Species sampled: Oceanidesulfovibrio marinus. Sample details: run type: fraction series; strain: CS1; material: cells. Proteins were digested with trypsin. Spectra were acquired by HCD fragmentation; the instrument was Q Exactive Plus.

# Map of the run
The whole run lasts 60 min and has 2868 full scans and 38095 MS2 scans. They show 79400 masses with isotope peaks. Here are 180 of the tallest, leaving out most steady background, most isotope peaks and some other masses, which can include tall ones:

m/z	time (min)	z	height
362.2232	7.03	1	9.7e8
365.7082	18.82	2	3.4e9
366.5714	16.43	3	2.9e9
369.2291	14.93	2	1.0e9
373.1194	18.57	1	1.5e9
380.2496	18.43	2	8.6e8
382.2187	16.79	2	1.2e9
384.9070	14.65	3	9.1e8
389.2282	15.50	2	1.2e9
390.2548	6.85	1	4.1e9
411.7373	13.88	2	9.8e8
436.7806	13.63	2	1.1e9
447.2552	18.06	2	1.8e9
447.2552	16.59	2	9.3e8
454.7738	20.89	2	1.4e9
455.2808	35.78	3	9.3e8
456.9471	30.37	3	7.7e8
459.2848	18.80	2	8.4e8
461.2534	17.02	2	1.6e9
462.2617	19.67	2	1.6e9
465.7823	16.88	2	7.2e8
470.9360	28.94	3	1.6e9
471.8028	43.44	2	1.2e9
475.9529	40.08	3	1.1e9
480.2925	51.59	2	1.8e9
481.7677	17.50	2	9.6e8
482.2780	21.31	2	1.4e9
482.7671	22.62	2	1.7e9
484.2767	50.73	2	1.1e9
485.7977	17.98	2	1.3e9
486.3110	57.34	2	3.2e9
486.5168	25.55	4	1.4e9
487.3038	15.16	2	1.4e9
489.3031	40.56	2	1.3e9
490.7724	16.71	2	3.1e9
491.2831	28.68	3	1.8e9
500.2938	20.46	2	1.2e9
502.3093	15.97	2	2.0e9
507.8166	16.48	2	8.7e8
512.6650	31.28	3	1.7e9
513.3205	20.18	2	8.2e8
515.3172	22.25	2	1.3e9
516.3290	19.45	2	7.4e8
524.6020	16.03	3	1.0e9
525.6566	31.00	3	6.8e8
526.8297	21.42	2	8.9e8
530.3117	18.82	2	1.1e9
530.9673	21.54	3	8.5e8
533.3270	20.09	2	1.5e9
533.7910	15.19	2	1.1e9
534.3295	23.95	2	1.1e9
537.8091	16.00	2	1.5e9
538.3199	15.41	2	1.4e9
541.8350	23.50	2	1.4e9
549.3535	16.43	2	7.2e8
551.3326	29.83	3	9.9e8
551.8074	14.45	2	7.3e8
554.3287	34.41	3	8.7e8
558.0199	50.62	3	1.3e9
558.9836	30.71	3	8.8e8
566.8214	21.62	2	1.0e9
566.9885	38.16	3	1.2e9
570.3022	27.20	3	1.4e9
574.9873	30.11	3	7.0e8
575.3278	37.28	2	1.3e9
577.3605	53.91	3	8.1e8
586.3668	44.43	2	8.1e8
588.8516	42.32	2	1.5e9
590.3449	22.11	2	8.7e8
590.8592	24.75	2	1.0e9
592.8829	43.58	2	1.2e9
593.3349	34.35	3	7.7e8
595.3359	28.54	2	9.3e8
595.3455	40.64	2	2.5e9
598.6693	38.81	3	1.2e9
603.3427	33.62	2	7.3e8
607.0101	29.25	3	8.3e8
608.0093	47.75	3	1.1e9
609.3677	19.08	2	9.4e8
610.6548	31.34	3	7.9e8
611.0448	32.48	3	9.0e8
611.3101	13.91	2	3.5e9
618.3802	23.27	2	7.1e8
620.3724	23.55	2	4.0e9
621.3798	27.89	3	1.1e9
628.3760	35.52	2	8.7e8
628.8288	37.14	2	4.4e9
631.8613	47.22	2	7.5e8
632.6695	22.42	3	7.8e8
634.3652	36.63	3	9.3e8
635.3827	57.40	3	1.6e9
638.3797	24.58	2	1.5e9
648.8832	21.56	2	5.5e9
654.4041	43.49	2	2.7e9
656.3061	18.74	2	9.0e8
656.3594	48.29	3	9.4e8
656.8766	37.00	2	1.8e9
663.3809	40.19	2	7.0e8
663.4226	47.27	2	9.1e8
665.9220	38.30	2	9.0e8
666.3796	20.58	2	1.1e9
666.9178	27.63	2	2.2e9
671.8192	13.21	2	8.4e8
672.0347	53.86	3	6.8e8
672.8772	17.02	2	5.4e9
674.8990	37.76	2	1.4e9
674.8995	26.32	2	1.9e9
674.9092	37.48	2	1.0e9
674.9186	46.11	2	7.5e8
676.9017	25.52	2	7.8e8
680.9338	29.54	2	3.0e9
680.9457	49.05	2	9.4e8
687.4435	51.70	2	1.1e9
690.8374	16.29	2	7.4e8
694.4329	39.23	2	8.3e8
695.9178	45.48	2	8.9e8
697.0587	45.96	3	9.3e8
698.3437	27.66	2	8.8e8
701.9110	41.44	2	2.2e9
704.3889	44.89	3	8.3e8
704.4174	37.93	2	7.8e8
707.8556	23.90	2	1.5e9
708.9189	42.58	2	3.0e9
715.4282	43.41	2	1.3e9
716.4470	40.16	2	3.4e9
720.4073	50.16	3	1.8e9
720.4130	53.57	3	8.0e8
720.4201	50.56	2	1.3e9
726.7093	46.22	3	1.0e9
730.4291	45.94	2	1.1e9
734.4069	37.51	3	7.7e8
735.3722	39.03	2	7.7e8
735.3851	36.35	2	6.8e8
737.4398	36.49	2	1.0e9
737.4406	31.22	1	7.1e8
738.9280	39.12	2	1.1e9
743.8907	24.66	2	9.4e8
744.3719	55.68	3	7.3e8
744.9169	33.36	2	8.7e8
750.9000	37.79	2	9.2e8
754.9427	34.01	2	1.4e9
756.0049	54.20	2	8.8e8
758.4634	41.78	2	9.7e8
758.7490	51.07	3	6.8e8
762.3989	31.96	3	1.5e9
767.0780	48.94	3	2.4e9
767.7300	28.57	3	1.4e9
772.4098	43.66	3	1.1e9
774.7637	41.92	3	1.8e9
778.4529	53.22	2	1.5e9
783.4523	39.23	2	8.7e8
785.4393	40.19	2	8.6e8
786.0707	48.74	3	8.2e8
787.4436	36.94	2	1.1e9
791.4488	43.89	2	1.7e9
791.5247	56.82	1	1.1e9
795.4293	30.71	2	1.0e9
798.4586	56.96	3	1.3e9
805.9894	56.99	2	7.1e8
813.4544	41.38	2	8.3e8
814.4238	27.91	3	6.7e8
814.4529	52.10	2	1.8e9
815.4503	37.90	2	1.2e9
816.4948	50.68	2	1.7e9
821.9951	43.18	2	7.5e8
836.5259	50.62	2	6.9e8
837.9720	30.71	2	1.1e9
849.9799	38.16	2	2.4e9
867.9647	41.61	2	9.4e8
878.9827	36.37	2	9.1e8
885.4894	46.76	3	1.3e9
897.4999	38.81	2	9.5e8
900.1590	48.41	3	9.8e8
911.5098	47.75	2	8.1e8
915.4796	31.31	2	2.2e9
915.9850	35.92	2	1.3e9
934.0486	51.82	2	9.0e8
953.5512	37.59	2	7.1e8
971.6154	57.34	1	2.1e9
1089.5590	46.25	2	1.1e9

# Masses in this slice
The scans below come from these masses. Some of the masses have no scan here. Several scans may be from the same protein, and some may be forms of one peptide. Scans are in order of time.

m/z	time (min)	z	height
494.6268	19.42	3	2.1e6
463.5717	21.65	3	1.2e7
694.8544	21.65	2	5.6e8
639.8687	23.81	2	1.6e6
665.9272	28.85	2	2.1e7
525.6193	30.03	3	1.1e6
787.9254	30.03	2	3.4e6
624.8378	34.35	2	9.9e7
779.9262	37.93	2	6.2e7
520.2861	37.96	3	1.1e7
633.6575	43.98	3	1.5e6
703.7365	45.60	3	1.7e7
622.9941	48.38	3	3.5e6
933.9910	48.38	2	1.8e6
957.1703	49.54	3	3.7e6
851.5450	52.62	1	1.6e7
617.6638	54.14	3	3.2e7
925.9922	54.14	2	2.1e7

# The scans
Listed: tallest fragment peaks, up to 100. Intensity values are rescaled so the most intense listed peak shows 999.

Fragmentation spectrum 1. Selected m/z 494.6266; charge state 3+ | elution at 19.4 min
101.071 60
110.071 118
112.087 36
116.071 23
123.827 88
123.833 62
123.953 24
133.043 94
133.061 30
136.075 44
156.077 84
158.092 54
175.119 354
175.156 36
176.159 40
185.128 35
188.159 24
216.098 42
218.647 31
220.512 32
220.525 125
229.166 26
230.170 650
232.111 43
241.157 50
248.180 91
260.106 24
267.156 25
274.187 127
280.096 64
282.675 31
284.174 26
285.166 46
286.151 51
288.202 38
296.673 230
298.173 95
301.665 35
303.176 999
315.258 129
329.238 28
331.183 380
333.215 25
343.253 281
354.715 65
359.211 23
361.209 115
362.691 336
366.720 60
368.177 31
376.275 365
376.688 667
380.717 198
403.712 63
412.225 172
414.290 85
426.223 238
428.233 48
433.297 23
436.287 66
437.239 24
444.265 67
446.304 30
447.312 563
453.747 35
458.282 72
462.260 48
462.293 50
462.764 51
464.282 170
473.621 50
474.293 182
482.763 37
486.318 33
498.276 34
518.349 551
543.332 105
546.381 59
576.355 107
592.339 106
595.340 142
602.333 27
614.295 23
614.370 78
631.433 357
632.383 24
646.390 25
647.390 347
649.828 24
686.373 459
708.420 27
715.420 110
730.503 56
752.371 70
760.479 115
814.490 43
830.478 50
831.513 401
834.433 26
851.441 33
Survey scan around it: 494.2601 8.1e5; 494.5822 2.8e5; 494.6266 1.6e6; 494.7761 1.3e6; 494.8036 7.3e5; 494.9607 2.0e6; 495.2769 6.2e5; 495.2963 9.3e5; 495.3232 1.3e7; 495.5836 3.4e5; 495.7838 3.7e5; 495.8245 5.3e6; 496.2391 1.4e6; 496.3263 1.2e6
Proposed sequence: (tmt)-PHQC(cam)VLAAK(tmt), probability 99%
Protein: Diguanylate phosphodiesterase (DQK91_01710, A0A6P1ZLJ6)
Fragment ions: 101.071 -> imm Q, 110.071 -> imm H, 133.043 -> imm C(cam), 230.170 -> cleaved tag, 296.673 -> b_3^2, 368.177 -> b_4-NH3^2, 376.275 -> y_1, 376.688 -> b_4^2, 426.223 -> b_5^2, 436.287 -> a_2, 447.312 -> y_2, 464.282 -> b_2, 482.763 -> b_6^2, 518.349 -> y_3, 592.339 -> b_3, 631.433 -> y_4, 730.503 -> y_5, 752.371 -> b_4, 851.441 -> b_5

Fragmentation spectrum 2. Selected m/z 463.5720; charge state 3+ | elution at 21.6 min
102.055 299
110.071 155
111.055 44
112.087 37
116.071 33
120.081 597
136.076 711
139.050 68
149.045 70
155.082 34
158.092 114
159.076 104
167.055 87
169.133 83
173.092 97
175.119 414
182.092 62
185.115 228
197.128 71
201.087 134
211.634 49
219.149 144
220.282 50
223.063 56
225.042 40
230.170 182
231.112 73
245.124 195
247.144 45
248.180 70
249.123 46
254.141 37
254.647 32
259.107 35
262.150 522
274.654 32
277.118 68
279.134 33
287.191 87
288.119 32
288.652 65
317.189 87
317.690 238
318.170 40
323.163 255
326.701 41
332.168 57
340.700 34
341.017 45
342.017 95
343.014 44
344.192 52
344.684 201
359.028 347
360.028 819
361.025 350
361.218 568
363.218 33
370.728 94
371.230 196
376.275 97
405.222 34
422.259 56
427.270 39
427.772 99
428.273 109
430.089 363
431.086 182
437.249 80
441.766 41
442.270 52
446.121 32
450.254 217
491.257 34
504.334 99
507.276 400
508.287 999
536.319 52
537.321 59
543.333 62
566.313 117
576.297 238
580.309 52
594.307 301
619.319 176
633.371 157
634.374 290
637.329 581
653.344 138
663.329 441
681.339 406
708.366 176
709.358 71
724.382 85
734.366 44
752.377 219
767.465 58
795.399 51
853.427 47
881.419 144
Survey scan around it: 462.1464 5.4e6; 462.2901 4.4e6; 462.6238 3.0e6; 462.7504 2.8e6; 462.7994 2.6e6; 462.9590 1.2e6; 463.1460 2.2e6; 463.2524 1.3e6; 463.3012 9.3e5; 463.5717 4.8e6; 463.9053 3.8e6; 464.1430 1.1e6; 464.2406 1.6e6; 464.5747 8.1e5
Proposed sequence: (tmt)-GYGSSAEFVSR, probability 99%
Protein: Aminotransferase (DQK91_06245, A0A6P1ZI72)
Fragment ions: 102.055 -> imm E, 112.087 -> imm R-NH3, 120.081 -> imm F, 136.076 -> imm Y, 158.092 -> y_1-NH3, 159.076 -> SA internal, 173.092 -> AE-CO internal, 175.119 -> y_1, 201.087 -> AE internal, 219.149 -> FV-CO internal, 230.170 -> cleaved tag, 245.124 -> y_2-NH3, 247.144 -> FV internal, 249.123 -> EF-CO internal, 254.647 -> y_4^2, 259.107 -> EF-H2O internal, 262.150 -> y_2, 277.118 -> EF internal, 287.191 -> b_1, 288.119 -> SAE internal, 344.192 -> y_3-NH3, 361.218 -> y_3, 422.259 -> a_2, 450.254 -> b_2, 491.257 -> y_4-NH3, 507.276 -> b_3, 508.287 -> y_4, 566.313 -> a_4, 576.297 -> b_4-H2O, 594.307 -> b_4, 619.319 -> y_5-H2O, 637.329 -> y_5, 653.344 -> a_5, 663.329 -> b_5-H2O, 681.339 -> b_5, 708.366 -> y_6, 724.382 -> a_6, 734.366 -> b_6-H2O, 752.377 -> b_6, 795.399 -> y_7, 853.427 -> a_7, 881.419 -> b_7

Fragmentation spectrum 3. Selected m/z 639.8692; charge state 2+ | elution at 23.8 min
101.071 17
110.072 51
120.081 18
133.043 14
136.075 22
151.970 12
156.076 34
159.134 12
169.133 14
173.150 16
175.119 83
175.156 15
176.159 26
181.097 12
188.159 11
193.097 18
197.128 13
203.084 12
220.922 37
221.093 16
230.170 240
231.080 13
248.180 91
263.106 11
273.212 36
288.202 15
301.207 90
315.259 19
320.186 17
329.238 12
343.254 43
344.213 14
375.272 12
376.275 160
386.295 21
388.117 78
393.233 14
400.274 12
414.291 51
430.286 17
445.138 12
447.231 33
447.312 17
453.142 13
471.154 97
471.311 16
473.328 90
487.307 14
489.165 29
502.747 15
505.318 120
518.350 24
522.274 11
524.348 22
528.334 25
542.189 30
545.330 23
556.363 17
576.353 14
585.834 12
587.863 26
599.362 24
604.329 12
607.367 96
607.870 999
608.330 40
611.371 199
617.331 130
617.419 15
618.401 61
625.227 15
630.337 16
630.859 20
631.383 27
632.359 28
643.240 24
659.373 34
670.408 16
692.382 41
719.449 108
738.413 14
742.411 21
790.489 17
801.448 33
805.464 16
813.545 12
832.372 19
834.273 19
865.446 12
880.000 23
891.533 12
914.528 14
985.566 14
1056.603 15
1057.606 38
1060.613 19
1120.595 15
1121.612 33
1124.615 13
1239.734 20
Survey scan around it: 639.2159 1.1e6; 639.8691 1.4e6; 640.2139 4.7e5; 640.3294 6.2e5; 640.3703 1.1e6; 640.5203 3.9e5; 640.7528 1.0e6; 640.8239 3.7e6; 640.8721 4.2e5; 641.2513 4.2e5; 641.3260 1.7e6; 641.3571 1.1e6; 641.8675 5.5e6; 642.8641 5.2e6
Proposed sequence: (tmt)-AIMNM(ox)PK(tmt), probability 80%
Protein: Diguanylate phosphodiesterase (DQK91_01710, A0A6P1ZLJ6), if the peptide is right
Fragment ions: 230.170 -> cleaved tag, 273.212 -> a_1, 301.207 -> b_1, 376.275 -> y_1, 386.295 -> a_2, 414.291 -> b_2, 473.328 -> y_2, 545.330 -> b_3, 556.363 -> y_3-CH4SO, 607.870 -> p-CH4SO^2, 630.859 -> p-H2O^2, 631.383 -> a_4, 659.373 -> b_4, 670.408 -> y_4-CH4SO, 742.411 -> b_5-CH4SO, 801.448 -> y_5-CH4SO, 865.446 -> y_5, 914.528 -> y_6-CH4SO

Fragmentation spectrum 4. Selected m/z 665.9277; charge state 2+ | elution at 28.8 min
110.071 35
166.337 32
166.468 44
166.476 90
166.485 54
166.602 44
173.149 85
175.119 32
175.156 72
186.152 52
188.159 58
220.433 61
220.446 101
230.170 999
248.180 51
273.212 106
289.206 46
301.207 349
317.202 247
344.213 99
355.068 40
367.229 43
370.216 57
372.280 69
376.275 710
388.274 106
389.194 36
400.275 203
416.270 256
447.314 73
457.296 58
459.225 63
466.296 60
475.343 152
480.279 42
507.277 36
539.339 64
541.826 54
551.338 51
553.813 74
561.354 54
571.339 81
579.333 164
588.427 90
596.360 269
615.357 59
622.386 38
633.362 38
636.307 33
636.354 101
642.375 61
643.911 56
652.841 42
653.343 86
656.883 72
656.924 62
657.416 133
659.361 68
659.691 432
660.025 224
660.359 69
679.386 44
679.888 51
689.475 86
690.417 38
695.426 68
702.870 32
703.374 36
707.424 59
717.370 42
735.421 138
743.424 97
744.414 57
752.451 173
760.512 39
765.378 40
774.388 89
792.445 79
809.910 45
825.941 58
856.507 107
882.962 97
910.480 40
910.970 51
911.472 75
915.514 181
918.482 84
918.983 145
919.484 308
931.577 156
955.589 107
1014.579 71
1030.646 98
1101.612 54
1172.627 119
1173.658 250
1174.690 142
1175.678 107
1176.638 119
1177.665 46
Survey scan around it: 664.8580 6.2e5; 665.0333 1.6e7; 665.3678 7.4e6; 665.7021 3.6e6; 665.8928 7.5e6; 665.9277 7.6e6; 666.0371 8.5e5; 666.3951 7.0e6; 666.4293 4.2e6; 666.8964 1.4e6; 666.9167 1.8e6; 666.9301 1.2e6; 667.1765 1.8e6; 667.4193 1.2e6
Proposed sequence: (tmt)-AVGNATLVK(tmt), probability 99%
Protein: Aminotransferase (DQK91_06245, A0A6P1ZI72)
Fragment ions: 230.170 -> cleaved tag, 273.212 -> a_1, 301.207 -> b_1, 372.280 -> a_2, 376.275 -> y_1, 400.275 -> b_2, 457.296 -> b_3, 466.296 -> y_7^2, 475.343 -> y_2, 571.339 -> b_4, 588.427 -> y_3, 642.375 -> b_5, 656.924 -> p-H2O^2, 657.416 -> p-NH3^2, 689.475 -> y_4, 743.424 -> b_6, 760.512 -> y_5, 856.507 -> b_7, 931.577 -> y_7, 1030.646 -> y_8

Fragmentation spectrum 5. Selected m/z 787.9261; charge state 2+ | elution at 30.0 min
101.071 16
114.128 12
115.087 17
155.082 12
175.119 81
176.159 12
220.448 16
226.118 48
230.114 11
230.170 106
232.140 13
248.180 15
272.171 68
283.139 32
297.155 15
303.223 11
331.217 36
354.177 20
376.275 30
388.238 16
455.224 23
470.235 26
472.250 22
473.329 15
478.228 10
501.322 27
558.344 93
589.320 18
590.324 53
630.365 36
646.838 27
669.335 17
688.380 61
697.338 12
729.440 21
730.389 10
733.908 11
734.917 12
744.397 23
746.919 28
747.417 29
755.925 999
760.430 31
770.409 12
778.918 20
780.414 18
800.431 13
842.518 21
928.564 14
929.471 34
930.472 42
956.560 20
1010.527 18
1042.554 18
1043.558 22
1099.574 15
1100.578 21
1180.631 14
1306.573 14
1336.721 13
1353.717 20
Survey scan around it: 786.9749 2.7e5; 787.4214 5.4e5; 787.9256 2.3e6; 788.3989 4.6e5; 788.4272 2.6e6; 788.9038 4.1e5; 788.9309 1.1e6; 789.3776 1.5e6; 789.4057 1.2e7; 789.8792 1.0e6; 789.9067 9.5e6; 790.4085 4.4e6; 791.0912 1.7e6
Proposed sequence: (tmt)-TGIEVLNM(ox)PAER, probability 90%
Protein: siroheme decarboxylase (DQK91_00255, A0A6P1ZLL4)
Fragment ions: 175.119 -> y_1, 230.170 -> cleaved tag, 303.223 -> a_1, 331.217 -> b_1, 388.238 -> b_2, 455.224 -> y_4-NH3, 472.250 -> y_4, 473.329 -> a_3, 501.322 -> b_3, 630.365 -> b_4, 669.335 -> y_6-CH4SO, 729.440 -> b_5, 755.925 -> p-CH4SO^2, 778.918 -> p-H2O^2, 842.518 -> b_6, 928.564 -> a_7, 956.560 -> b_7, 1010.527 -> y_9-CH4SO, 1180.631 -> y_11-CH4SO, 1336.721 -> b_11-CH4SO

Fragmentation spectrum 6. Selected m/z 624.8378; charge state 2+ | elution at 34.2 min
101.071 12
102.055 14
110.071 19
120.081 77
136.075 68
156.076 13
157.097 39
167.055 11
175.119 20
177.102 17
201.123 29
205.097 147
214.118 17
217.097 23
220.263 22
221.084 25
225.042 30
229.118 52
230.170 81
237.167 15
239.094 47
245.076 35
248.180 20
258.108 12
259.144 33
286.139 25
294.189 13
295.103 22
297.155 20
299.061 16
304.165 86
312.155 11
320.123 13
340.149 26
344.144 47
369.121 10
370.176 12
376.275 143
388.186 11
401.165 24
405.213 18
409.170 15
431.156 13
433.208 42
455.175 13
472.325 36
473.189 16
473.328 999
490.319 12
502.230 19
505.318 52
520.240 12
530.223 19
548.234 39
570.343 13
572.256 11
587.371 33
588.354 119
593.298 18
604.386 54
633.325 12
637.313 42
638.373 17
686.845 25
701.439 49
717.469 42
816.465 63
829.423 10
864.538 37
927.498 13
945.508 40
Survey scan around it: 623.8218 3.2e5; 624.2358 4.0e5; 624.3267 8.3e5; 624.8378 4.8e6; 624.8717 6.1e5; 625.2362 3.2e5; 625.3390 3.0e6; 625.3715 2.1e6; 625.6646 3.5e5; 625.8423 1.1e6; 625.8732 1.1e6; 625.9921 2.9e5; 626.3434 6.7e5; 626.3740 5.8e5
Proposed sequence: FGVEDLDPK(tmt), probability 99%
Protein: Aminotransferase (DQK91_06245, A0A6P1ZI72)
Fragment ions: 102.055 -> imm E, 120.081 -> imm F, 157.097 -> GV internal, 177.102 -> a_2, 201.123 -> VE-CO internal, 205.097 -> b_2, 229.118 -> VE internal, 230.170 -> cleaved tag, 245.076 -> ED internal, 286.139 -> GVE internal, 304.165 -> b_3, 344.144 -> VED internal, 376.275 -> y_1, 401.165 -> GVED internal, 405.213 -> a_4, 433.208 -> b_4, 473.189 -> EDLD internal, 473.328 -> y_2, 520.240 -> a_5, 530.223 -> b_5-H2O, 548.234 -> b_5, 570.343 -> y_3-H2O, 588.354 -> y_3, 701.439 -> y_4, 816.465 -> y_5, 927.498 -> y_6-H2O, 945.508 -> y_6

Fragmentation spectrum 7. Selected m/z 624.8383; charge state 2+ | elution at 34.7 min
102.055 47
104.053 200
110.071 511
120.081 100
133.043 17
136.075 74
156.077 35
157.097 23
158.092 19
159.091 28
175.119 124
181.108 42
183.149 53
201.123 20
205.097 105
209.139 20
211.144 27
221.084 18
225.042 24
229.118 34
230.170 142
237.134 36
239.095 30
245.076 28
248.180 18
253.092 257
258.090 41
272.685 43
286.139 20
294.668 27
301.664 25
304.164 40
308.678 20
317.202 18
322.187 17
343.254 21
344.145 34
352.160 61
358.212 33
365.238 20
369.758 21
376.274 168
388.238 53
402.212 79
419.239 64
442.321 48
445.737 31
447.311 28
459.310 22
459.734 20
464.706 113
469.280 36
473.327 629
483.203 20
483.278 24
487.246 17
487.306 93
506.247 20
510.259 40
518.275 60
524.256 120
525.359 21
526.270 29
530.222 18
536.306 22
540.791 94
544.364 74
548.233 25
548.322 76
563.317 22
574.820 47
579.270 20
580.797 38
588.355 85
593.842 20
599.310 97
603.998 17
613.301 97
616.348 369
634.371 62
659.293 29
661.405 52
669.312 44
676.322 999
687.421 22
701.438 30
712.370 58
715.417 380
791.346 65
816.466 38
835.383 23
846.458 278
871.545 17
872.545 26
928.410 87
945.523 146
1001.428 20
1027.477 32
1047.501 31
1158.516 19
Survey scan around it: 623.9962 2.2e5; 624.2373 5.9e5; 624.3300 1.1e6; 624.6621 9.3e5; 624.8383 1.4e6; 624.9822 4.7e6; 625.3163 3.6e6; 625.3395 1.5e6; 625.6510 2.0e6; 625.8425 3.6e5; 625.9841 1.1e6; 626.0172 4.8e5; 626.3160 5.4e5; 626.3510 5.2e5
The same precursor as scan 6. Shared peaks include that scan's b_2, b_3, b_5, y_1, y_2, y_3, y_4 and y_5.
Proposed sequence: FGVEDLDPK(tmt), probability 99%
Protein: Aminotransferase (DQK91_06245, A0A6P1ZI72)
Fragment ions: 102.055 -> imm E, 120.081 -> imm F, 205.097 -> b_2, 230.170 -> cleaved tag, 304.164 -> b_3, 376.274 -> y_1, 473.327 -> y_2, 530.222 -> b_5-H2O, 548.233 -> b_5, 588.355 -> y_3, 701.438 -> y_4, 816.466 -> y_5

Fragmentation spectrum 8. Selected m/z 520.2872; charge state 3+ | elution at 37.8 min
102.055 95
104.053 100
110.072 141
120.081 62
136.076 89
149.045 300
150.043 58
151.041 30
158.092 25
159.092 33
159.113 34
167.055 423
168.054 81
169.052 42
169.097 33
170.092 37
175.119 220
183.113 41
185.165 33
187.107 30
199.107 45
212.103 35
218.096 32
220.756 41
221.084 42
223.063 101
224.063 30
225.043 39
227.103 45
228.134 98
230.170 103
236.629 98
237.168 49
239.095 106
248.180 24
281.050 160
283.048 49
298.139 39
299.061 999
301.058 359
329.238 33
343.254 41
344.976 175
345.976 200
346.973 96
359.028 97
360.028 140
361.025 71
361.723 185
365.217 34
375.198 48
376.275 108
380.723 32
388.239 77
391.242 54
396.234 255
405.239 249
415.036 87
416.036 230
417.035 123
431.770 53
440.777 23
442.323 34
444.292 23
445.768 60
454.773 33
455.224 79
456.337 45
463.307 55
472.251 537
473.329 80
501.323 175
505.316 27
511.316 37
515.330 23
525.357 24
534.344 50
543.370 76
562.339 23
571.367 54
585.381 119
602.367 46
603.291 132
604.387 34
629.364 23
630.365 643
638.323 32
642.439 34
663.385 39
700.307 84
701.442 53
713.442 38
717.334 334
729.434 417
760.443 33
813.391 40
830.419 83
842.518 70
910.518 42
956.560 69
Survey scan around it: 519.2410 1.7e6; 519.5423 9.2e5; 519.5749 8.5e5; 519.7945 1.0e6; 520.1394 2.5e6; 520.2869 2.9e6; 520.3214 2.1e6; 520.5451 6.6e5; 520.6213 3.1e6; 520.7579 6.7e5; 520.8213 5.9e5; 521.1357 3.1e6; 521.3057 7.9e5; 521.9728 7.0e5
Compared with scan 5, the neutral mass is about 16.00 Da lighter. Recurring here: that scan's b_2, b_3, b_4, b_5, b_6, b_7, y_1 and y_4.
Proposed sequence: (tmt)-TGIEVLNMPAER, probability 99%
Protein: siroheme decarboxylase (DQK91_00255, A0A6P1ZLL4)
Fragment ions: 102.055 -> imm E, 104.053 -> imm M, 158.092 -> y_1-NH3, 175.119 -> y_1, 230.170 -> cleaved tag, 236.629 -> y_4^2, 298.139 -> PAE internal, 375.198 -> y_3, 388.239 -> b_2, 455.224 -> y_4-NH3, 472.251 -> y_4, 473.329 -> a_3, 501.323 -> b_3, 602.367 -> a_4, 603.291 -> y_5, 630.365 -> b_4, 700.307 -> y_6-NH3, 701.442 -> a_5, 717.334 -> y_6, 729.434 -> b_5, 813.391 -> y_7-NH3, 830.419 -> y_7, 842.518 -> b_6, 956.560 -> b_7

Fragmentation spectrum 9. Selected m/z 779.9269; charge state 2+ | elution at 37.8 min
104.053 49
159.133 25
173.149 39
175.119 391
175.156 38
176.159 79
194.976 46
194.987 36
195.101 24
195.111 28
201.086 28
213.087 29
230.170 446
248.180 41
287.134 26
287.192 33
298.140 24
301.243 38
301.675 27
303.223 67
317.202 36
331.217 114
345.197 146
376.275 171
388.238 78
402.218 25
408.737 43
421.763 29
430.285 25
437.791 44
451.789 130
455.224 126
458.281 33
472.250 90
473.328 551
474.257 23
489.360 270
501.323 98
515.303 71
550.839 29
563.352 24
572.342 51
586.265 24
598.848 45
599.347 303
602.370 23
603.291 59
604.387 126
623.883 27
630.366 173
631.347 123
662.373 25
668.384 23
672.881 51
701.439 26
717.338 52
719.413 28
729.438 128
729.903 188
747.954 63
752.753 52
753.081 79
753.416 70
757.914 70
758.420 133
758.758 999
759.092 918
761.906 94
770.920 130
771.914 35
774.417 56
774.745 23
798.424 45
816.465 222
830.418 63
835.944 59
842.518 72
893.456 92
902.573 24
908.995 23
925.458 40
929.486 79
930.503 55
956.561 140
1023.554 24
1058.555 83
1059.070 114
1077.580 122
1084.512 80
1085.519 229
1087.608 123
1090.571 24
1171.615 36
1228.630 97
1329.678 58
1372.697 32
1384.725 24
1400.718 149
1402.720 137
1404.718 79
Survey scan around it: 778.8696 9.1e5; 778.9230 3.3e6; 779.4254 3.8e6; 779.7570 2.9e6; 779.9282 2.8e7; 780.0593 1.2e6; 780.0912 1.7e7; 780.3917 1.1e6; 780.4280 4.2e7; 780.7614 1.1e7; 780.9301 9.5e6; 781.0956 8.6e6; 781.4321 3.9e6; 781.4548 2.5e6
The same neutral mass as scan 8, at another charge and at about the same time. The peaks in common include that scan's b_5, b_6, b_7, y_1, y_4, y_5, y_6 and y_7.
Proposed sequence: (tmt)-TGIEVLNMPAER, probability 99%
Protein: siroheme decarboxylase (DQK91_00255, A0A6P1ZLL4)
Fragment ions: 104.053 -> imm M, 175.119 -> y_1, 230.170 -> cleaved tag, 287.134 -> y_2-NH3, 298.140 -> PAE internal, 303.223 -> a_1, 331.217 -> b_1, 388.238 -> b_2, 455.224 -> y_4-NH3, 472.250 -> y_4, 473.328 -> a_3, 501.323 -> b_3, 586.265 -> y_5-NH3, 602.370 -> a_4, 603.291 -> y_5, 630.366 -> b_4, 701.439 -> a_5, 717.338 -> y_6, 729.438 -> b_5, 770.920 -> p-H2O^2, 830.418 -> y_7, 842.518 -> b_6, 929.486 -> y_8, 956.561 -> b_7, 1087.608 -> b_8, 1171.615 -> y_10, 1228.630 -> y_11, 1384.725 -> b_11
Probably co-isolated: (tmt)-DLSK(tmt)PM(ox)DFNPDDIK(tmt)/3 at m/z 780.09, with 376.275 -> y_1, 458.281 -> b_2, 489.360 -> y_2, 604.387 -> y_3, 719.413 -> y_4, 816.465 -> y_5, 902.573 -> b_4, 930.503 -> y_6, 1077.580 -> y_7

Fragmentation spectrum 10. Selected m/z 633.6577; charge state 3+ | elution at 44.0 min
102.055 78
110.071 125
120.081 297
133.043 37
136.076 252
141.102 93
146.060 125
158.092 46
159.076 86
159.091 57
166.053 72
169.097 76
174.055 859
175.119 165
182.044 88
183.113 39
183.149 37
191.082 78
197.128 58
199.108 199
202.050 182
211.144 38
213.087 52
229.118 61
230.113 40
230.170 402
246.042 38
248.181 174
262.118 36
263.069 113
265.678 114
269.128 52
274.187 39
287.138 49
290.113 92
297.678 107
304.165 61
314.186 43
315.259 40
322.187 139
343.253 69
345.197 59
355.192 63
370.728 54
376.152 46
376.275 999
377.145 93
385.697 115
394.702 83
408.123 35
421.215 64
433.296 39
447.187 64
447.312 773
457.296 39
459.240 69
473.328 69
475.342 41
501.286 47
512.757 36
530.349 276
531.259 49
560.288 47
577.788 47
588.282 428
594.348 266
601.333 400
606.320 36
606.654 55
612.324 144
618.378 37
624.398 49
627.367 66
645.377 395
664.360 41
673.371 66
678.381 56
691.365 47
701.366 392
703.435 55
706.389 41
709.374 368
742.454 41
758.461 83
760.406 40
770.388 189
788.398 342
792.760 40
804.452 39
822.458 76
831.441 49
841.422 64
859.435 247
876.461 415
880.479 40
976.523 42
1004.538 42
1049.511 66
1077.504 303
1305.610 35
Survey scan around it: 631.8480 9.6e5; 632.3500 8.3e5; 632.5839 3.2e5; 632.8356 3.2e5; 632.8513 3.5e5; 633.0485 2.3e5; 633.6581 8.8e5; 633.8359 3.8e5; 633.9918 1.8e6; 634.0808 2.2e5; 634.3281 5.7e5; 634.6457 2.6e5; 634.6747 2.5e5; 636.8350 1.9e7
Proposed sequence: (tmt)-DNELSAW(diox)LDM(ox)AK(tmt), probability 90%
Protein: Diguanylate phosphodiesterase (DQK91_01710, A0A6P1ZLJ6)
Fragment ions: 102.055 -> imm E, 159.091 -> imm W, 230.170 -> cleaved tag, 265.678 -> y_3-CH4SO^2, 297.678 -> y_3^2, 345.197 -> b_1, 355.192 -> y_4^2, 376.152 -> LDM(ox) internal, 376.275 -> y_1, 377.145 -> SAW(diox) internal, 447.187 -> W(diox)LD internal, 447.312 -> y_2, 459.240 -> b_2, 530.349 -> y_3-CH4SO, 560.288 -> a_3, 588.282 -> b_3, 594.348 -> y_3, 612.324 -> p-CH4SO^3, 645.377 -> y_4-CH4SO, 673.371 -> a_4, 691.365 -> y_4-H2O, 701.366 -> b_4, 709.374 -> y_4, 758.461 -> y_5-CH4SO, 760.406 -> a_5, 770.388 -> b_5-H2O, 788.398 -> b_5, 804.452 -> y_5-H2O, 822.458 -> y_5, 831.441 -> a_6, 841.422 -> b_6-H2O, 859.435 -> b_6, 976.523 -> y_6-CH4SO, 1049.511 -> a_7, 1077.504 -> b_7, 1305.610 -> b_9

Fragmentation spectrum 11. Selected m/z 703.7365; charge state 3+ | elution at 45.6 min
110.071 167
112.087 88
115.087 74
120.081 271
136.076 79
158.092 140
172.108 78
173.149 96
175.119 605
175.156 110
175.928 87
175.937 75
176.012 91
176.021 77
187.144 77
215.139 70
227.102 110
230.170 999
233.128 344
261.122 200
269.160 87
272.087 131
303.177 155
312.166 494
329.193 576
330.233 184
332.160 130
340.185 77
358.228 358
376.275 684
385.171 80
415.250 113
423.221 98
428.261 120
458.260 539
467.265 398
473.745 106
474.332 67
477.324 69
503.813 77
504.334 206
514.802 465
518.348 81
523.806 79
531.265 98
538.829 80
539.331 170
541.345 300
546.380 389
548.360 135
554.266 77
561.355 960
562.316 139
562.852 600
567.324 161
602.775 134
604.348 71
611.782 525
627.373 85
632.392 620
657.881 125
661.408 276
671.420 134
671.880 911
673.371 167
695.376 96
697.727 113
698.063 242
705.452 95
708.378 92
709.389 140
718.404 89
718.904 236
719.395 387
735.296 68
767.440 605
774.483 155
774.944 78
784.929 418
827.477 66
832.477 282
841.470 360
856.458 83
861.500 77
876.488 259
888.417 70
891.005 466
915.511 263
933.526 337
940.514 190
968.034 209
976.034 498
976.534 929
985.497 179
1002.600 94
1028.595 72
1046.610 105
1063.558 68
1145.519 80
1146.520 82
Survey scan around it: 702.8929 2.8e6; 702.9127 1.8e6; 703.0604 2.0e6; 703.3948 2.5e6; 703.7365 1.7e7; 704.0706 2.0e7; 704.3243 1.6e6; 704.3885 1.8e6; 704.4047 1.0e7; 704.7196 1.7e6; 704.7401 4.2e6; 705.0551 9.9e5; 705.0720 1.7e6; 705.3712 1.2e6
Proposed sequence: (tmt)-QGFFFEK(tmt)PEIVPGR, probability 99%
Protein: Diguanylate phosphodiesterase (DQK91_01710, A0A6P1ZLJ6)
Fragment ions: 112.087 -> imm R-NH3, 120.081 -> imm F, 158.092 -> y_1-NH3, 175.119 -> y_1, 230.170 -> cleaved tag, 312.166 -> y_3-NH3, 329.193 -> y_3, 330.233 -> a_1, 340.185 -> PEI internal, 358.228 -> b_1, 415.250 -> b_2, 428.261 -> y_4, 541.345 -> y_5, 562.316 -> b_3, 562.852 -> y_8^2, 627.373 -> y_9^2, 671.880 -> b_7^2, 697.727 -> p-H2O^3, 698.063 -> p-NH3^3, 709.389 -> b_4, 767.440 -> y_7, 784.929 -> b_9^2, 841.470 -> b_10^2, 856.458 -> b_5, 876.488 -> y_13^2, 891.005 -> b_11^2, 968.034 -> b_13^2, 985.497 -> b_6

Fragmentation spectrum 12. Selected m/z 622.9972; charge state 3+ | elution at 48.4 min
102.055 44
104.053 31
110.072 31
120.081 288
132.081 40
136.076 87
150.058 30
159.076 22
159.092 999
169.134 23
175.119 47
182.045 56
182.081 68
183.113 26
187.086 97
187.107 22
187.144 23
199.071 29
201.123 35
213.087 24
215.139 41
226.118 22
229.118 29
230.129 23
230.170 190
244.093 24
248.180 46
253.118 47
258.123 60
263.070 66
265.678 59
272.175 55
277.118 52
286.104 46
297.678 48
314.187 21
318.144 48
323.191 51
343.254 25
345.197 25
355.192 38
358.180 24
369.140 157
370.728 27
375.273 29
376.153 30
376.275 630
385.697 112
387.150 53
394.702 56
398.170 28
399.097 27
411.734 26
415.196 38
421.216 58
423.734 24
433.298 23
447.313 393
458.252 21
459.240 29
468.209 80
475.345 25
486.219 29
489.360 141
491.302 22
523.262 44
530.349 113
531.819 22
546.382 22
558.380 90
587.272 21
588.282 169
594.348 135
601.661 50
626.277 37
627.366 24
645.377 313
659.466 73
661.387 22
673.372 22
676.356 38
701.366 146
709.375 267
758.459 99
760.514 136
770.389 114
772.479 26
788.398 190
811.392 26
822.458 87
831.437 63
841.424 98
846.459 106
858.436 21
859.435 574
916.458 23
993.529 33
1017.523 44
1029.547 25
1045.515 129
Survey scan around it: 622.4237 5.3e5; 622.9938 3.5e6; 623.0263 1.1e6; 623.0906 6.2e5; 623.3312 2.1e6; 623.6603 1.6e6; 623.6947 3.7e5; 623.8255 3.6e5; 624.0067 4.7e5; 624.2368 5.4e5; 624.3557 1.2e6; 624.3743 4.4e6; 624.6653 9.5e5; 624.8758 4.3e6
Relative to scan 10, this peptide measures about 31.98 Da lighter. Shared peaks include that scan's b_6, y_1, y_2, y_3, y_3^2, y_4, y_4^2 and y_5. Shifted by that mass: scan 10's b_7 to 1045.515.
Proposed sequence: (tmt)-DNELSAWLDM(ox)AK(tmt), probability 99%
Protein: Diguanylate phosphodiesterase (DQK91_01710, A0A6P1ZLJ6)
Fragment ions: 102.055 -> imm E, 104.053 -> imm M, 159.076 -> SA internal, 159.092 -> imm W, 183.113 -> LS-H2O internal, 201.123 -> LS internal, 229.118 -> LD internal, 230.129 -> AW-CO internal, 230.170 -> cleaved tag, 244.093 -> NE internal, 258.123 -> AW internal, 263.070 -> DM(ox) internal, 265.678 -> y_3-CH4SO^2, 297.678 -> y_3^2, 323.191 -> y_4-CH4SO^2, 345.197 -> b_1, 355.192 -> y_4^2, 376.153 -> LDM(ox) internal, 376.275 -> y_1, 411.734 -> y_5^2, 415.196 -> WLD internal, 447.313 -> y_2, 459.240 -> b_2, 530.349 -> y_3-CH4SO, 588.282 -> b_3, 594.348 -> y_3, 601.661 -> p-CH4SO^3, 645.377 -> y_4-CH4SO, 673.372 -> a_4, 701.366 -> b_4, 709.375 -> y_4, 758.459 -> y_5-CH4SO, 770.389 -> b_5-H2O, 788.398 -> b_5, 822.458 -> y_5, 831.437 -> a_6, 841.424 -> b_6-H2O, 859.435 -> b_6, 1017.523 -> a_7, 1045.515 -> b_7

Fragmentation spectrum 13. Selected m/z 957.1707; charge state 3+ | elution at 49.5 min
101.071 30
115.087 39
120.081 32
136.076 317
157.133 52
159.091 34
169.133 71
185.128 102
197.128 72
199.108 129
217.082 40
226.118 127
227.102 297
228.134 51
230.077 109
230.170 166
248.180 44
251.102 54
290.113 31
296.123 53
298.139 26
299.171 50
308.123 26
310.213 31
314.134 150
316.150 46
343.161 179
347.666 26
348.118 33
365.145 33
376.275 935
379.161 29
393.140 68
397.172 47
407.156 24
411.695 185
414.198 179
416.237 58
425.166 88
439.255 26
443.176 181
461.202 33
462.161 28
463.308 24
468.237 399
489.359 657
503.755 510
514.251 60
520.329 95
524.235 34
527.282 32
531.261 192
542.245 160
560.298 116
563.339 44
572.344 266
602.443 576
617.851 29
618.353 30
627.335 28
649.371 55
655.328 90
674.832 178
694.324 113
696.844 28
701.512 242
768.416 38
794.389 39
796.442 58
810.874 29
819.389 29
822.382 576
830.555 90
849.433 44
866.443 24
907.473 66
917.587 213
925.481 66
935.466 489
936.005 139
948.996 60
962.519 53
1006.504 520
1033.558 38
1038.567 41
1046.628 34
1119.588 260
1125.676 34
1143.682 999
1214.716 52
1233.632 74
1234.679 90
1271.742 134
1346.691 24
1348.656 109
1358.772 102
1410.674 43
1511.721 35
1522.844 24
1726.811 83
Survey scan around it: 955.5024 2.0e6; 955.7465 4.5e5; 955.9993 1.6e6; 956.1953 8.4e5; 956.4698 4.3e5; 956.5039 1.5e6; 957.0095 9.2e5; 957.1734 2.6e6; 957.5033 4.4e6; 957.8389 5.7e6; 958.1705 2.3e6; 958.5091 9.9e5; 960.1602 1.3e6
Proposed sequence: (tmt)-ADDYQIALNDYSGAPESEVLLK(tmt), probability 99%
Protein: Diguanylate phosphodiesterase (DQK91_01710, A0A6P1ZLJ6)
Fragment ions: 101.071 -> imm Q, 136.076 -> imm Y, 157.133 -> IA-CO internal, 185.128 -> IA internal, 199.108 -> PE-CO internal, 217.082 -> ES internal, 226.118 -> GAP internal, 227.102 -> PE internal, 228.134 -> LN internal, 230.077 -> ND internal, 230.170 -> cleaved tag, 251.102 -> YS internal, 290.113 -> YSG-H2O internal, 296.123 -> PES-H2O internal, 298.139 -> APE internal, 299.171 -> ALN internal, 308.123 -> YSG internal, 314.134 -> PES internal, 316.150 -> SEV internal, 343.161 -> LND internal, 376.275 -> y_1, 379.161 -> YSGA internal, 393.140 -> NDY internal, 407.156 -> DYQ internal, 414.198 -> ALND internal, 416.237 -> b_2, 443.176 -> PESE internal, 489.359 -> y_2, 531.261 -> b_3, 542.245 -> PESEV internal, 563.339 -> y_8-H2O^2, 572.344 -> y_8^2, 602.443 -> y_3, 655.328 -> PESEVL internal, 694.324 -> b_4, 701.512 -> y_4, 794.389 -> a_5, 822.382 -> b_5, 830.555 -> y_5, 907.473 -> a_6, 917.587 -> y_6, 935.466 -> b_6, 1006.504 -> b_7, 1046.628 -> y_7, 1119.588 -> b_8, 1125.676 -> y_8-H2O, 1143.682 -> y_8, 1214.716 -> y_9, 1233.632 -> b_9, 1271.742 -> y_10, 1348.656 -> b_10, 1358.772 -> y_11, 1511.721 -> b_11, 1726.811 -> b_14

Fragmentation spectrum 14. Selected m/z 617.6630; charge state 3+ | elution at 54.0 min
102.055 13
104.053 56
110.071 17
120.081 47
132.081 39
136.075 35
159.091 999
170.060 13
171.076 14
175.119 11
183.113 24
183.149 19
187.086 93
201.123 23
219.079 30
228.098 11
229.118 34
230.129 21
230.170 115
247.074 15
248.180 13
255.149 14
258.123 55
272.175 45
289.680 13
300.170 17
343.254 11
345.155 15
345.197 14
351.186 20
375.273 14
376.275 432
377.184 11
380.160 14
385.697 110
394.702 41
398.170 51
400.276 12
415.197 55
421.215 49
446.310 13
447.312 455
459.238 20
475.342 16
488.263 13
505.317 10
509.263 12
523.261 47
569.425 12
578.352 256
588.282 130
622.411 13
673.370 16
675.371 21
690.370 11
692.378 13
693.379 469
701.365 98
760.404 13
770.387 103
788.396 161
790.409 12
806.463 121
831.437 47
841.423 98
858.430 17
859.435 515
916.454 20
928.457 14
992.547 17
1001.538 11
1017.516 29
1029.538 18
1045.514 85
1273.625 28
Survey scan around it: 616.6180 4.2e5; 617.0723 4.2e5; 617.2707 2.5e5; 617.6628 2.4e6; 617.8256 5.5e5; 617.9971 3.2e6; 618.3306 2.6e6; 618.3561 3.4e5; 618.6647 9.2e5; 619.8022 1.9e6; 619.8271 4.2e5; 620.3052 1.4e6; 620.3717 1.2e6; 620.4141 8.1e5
Compared with scan 12, this peptide measures about 16.00 Da lighter. Recurring here: scan 12's b_2, b_3, b_4, b_5, b_6, b_7, y_1 and y_2. Shifted by that mass, divided by the ion's charge: scan 12's y_3 to 578.352, y_3^2 to 289.680, y_4 to 693.379, y_5 to 806.463.
Proposed sequence: (tmt)-DNELSAWLDMAK(tmt), probability 99%
Protein: Diguanylate phosphodiesterase (DQK91_01710, A0A6P1ZLJ6)
Fragment ions: 102.055 -> imm E, 104.053 -> imm M, 159.091 -> imm W, 183.113 -> LS-H2O internal, 201.123 -> LS internal, 219.079 -> DM-CO internal, 229.118 -> LD internal, 230.129 -> AW-CO internal, 230.170 -> cleaved tag, 247.074 -> DM internal, 258.123 -> AW internal, 272.175 -> WL-CO internal, 289.680 -> y_3^2, 300.170 -> WL internal, 345.155 -> SAW internal, 345.197 -> b_1, 376.275 -> y_1, 415.197 -> WLD internal, 447.312 -> y_2, 459.238 -> b_2, 488.263 -> y_6-NH3^2, 578.352 -> y_3, 588.282 -> b_3, 673.370 -> a_4, 675.371 -> y_4-H2O, 693.379 -> y_4, 701.365 -> b_4, 760.404 -> a_5, 770.387 -> b_5-H2O, 788.396 -> b_5, 806.463 -> y_5, 831.437 -> a_6, 841.423 -> b_6-H2O, 859.435 -> b_6, 992.547 -> y_6, 1017.516 -> a_7, 1045.514 -> b_7, 1273.625 -> b_9

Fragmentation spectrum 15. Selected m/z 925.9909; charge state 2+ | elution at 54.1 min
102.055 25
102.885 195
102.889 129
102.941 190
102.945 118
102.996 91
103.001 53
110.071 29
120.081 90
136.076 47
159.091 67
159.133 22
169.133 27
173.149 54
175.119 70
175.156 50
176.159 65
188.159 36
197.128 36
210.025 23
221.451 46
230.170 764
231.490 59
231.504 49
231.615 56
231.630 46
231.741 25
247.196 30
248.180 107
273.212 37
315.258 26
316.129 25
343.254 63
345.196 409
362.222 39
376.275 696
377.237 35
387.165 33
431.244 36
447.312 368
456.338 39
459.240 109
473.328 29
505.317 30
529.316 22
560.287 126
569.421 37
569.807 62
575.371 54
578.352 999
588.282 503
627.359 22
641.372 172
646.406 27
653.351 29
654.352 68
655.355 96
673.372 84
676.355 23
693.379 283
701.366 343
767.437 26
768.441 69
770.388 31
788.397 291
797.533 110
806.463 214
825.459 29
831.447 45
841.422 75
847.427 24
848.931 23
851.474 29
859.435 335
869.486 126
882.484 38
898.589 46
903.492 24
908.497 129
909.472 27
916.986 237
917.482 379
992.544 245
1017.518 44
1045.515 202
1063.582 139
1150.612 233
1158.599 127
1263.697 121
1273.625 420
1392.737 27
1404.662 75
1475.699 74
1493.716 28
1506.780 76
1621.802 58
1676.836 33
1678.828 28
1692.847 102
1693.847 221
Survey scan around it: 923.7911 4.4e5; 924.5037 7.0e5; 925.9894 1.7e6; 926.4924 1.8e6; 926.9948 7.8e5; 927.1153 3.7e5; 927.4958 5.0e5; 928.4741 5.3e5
The same neutral mass as scan 14, in a different charge state and at about the same time. Shared peaks include scan 14's b_7, b_9, y_1, y_2, y_3, y_4, y_5 and y_6.
Proposed sequence: (tmt)-DNELSAWLDMAK(tmt), probability 99%
Protein: Diguanylate phosphodiesterase (DQK91_01710, A0A6P1ZLJ6)
Fragment ions: 102.055 -> imm E, 159.091 -> imm W, 230.170 -> cleaved tag, 345.196 -> b_1, 376.275 -> y_1, 431.244 -> a_2, 447.312 -> y_2, 459.240 -> b_2, 560.287 -> a_3, 578.352 -> y_3, 588.282 -> b_3, 673.372 -> a_4, 676.355 -> y_4-NH3, 693.379 -> y_4, 701.366 -> b_4, 770.388 -> b_5-H2O, 788.397 -> b_5, 806.463 -> y_5, 841.422 -> b_6-H2O, 859.435 -> b_6, 916.986 -> p-H2O^2, 917.482 -> p-NH3^2, 992.544 -> y_6, 1017.518 -> a_7, 1045.515 -> b_7, 1063.582 -> y_7, 1150.612 -> y_8, 1158.599 -> b_8, 1263.697 -> y_9, 1273.625 -> b_9, 1392.737 -> y_10, 1404.662 -> b_10, 1475.699 -> b_11, 1506.780 -> y_11

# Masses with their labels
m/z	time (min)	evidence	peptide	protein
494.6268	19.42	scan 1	(tmt)-PHQC(cam)VLAAK(tmt)	Diguanylate phosphodiesterase (A0A6P1ZLJ6)
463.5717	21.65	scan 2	(tmt)-GYGSSAEFVSR	Aminotransferase (A0A6P1ZI72)
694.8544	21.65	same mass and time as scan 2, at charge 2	(tmt)-GYGSSAEFVSR	Aminotransferase (A0A6P1ZI72)
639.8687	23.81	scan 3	(tmt)-AIMNM(ox)PK(tmt) (uncertain)	Diguanylate phosphodiesterase (A0A6P1ZLJ6), if the peptide is right
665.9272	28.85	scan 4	(tmt)-AVGNATLVK(tmt)	Aminotransferase (A0A6P1ZI72)
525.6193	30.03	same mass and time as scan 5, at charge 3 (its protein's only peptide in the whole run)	(tmt)-TGIEVLNM(ox)PAER	siroheme decarboxylase (A0A6P1ZLL4) (rests on one peptide)
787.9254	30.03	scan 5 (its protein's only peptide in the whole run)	(tmt)-TGIEVLNM(ox)PAER	siroheme decarboxylase (A0A6P1ZLL4) (rests on one peptide)
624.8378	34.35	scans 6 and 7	FGVEDLDPK(tmt)	Aminotransferase (A0A6P1ZI72)
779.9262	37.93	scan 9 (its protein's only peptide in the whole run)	(tmt)-TGIEVLNMPAER	siroheme decarboxylase (A0A6P1ZLL4) (rests on one peptide)
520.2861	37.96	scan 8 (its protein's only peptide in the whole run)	(tmt)-TGIEVLNMPAER	siroheme decarboxylase (A0A6P1ZLL4) (rests on one peptide)
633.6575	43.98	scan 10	(tmt)-DNELSAW(diox)LDM(ox)AK(tmt)	Diguanylate phosphodiesterase (A0A6P1ZLJ6)
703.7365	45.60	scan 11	(tmt)-QGFFFEK(tmt)PEIVPGR	Diguanylate phosphodiesterase (A0A6P1ZLJ6)
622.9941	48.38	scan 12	(tmt)-DNELSAWLDM(ox)AK(tmt)	Diguanylate phosphodiesterase (A0A6P1ZLJ6)
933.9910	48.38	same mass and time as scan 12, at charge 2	(tmt)-DNELSAWLDM(ox)AK(tmt)	Diguanylate phosphodiesterase (A0A6P1ZLJ6)
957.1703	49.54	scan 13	(tmt)-ADDYQIALNDYSGAPESEVLLK(tmt)	Diguanylate phosphodiesterase (A0A6P1ZLJ6)
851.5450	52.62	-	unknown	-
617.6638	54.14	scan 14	(tmt)-DNELSAWLDMAK(tmt)	Diguanylate phosphodiesterase (A0A6P1ZLJ6)
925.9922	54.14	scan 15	(tmt)-DNELSAWLDMAK(tmt)	Diguanylate phosphodiesterase (A0A6P1ZLJ6)

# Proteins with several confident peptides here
- Scans 1, 10, 11, 12, 13, 14 and 15: 4 peptides of Diguanylate phosphodiesterase (DQK91_01710, A0A6P1ZLJ6). These scans cover residues 147-168, 194-202, 222-235 and 392-403 of its 449 residues. Scan 3 may belong here too.
- Scans 2, 4, 6 and 7: 3 peptides of Aminotransferase (DQK91_06245, A0A6P1ZI72). These scans cover residues 88-96, 255-263 and 336-346 of its 390 residues.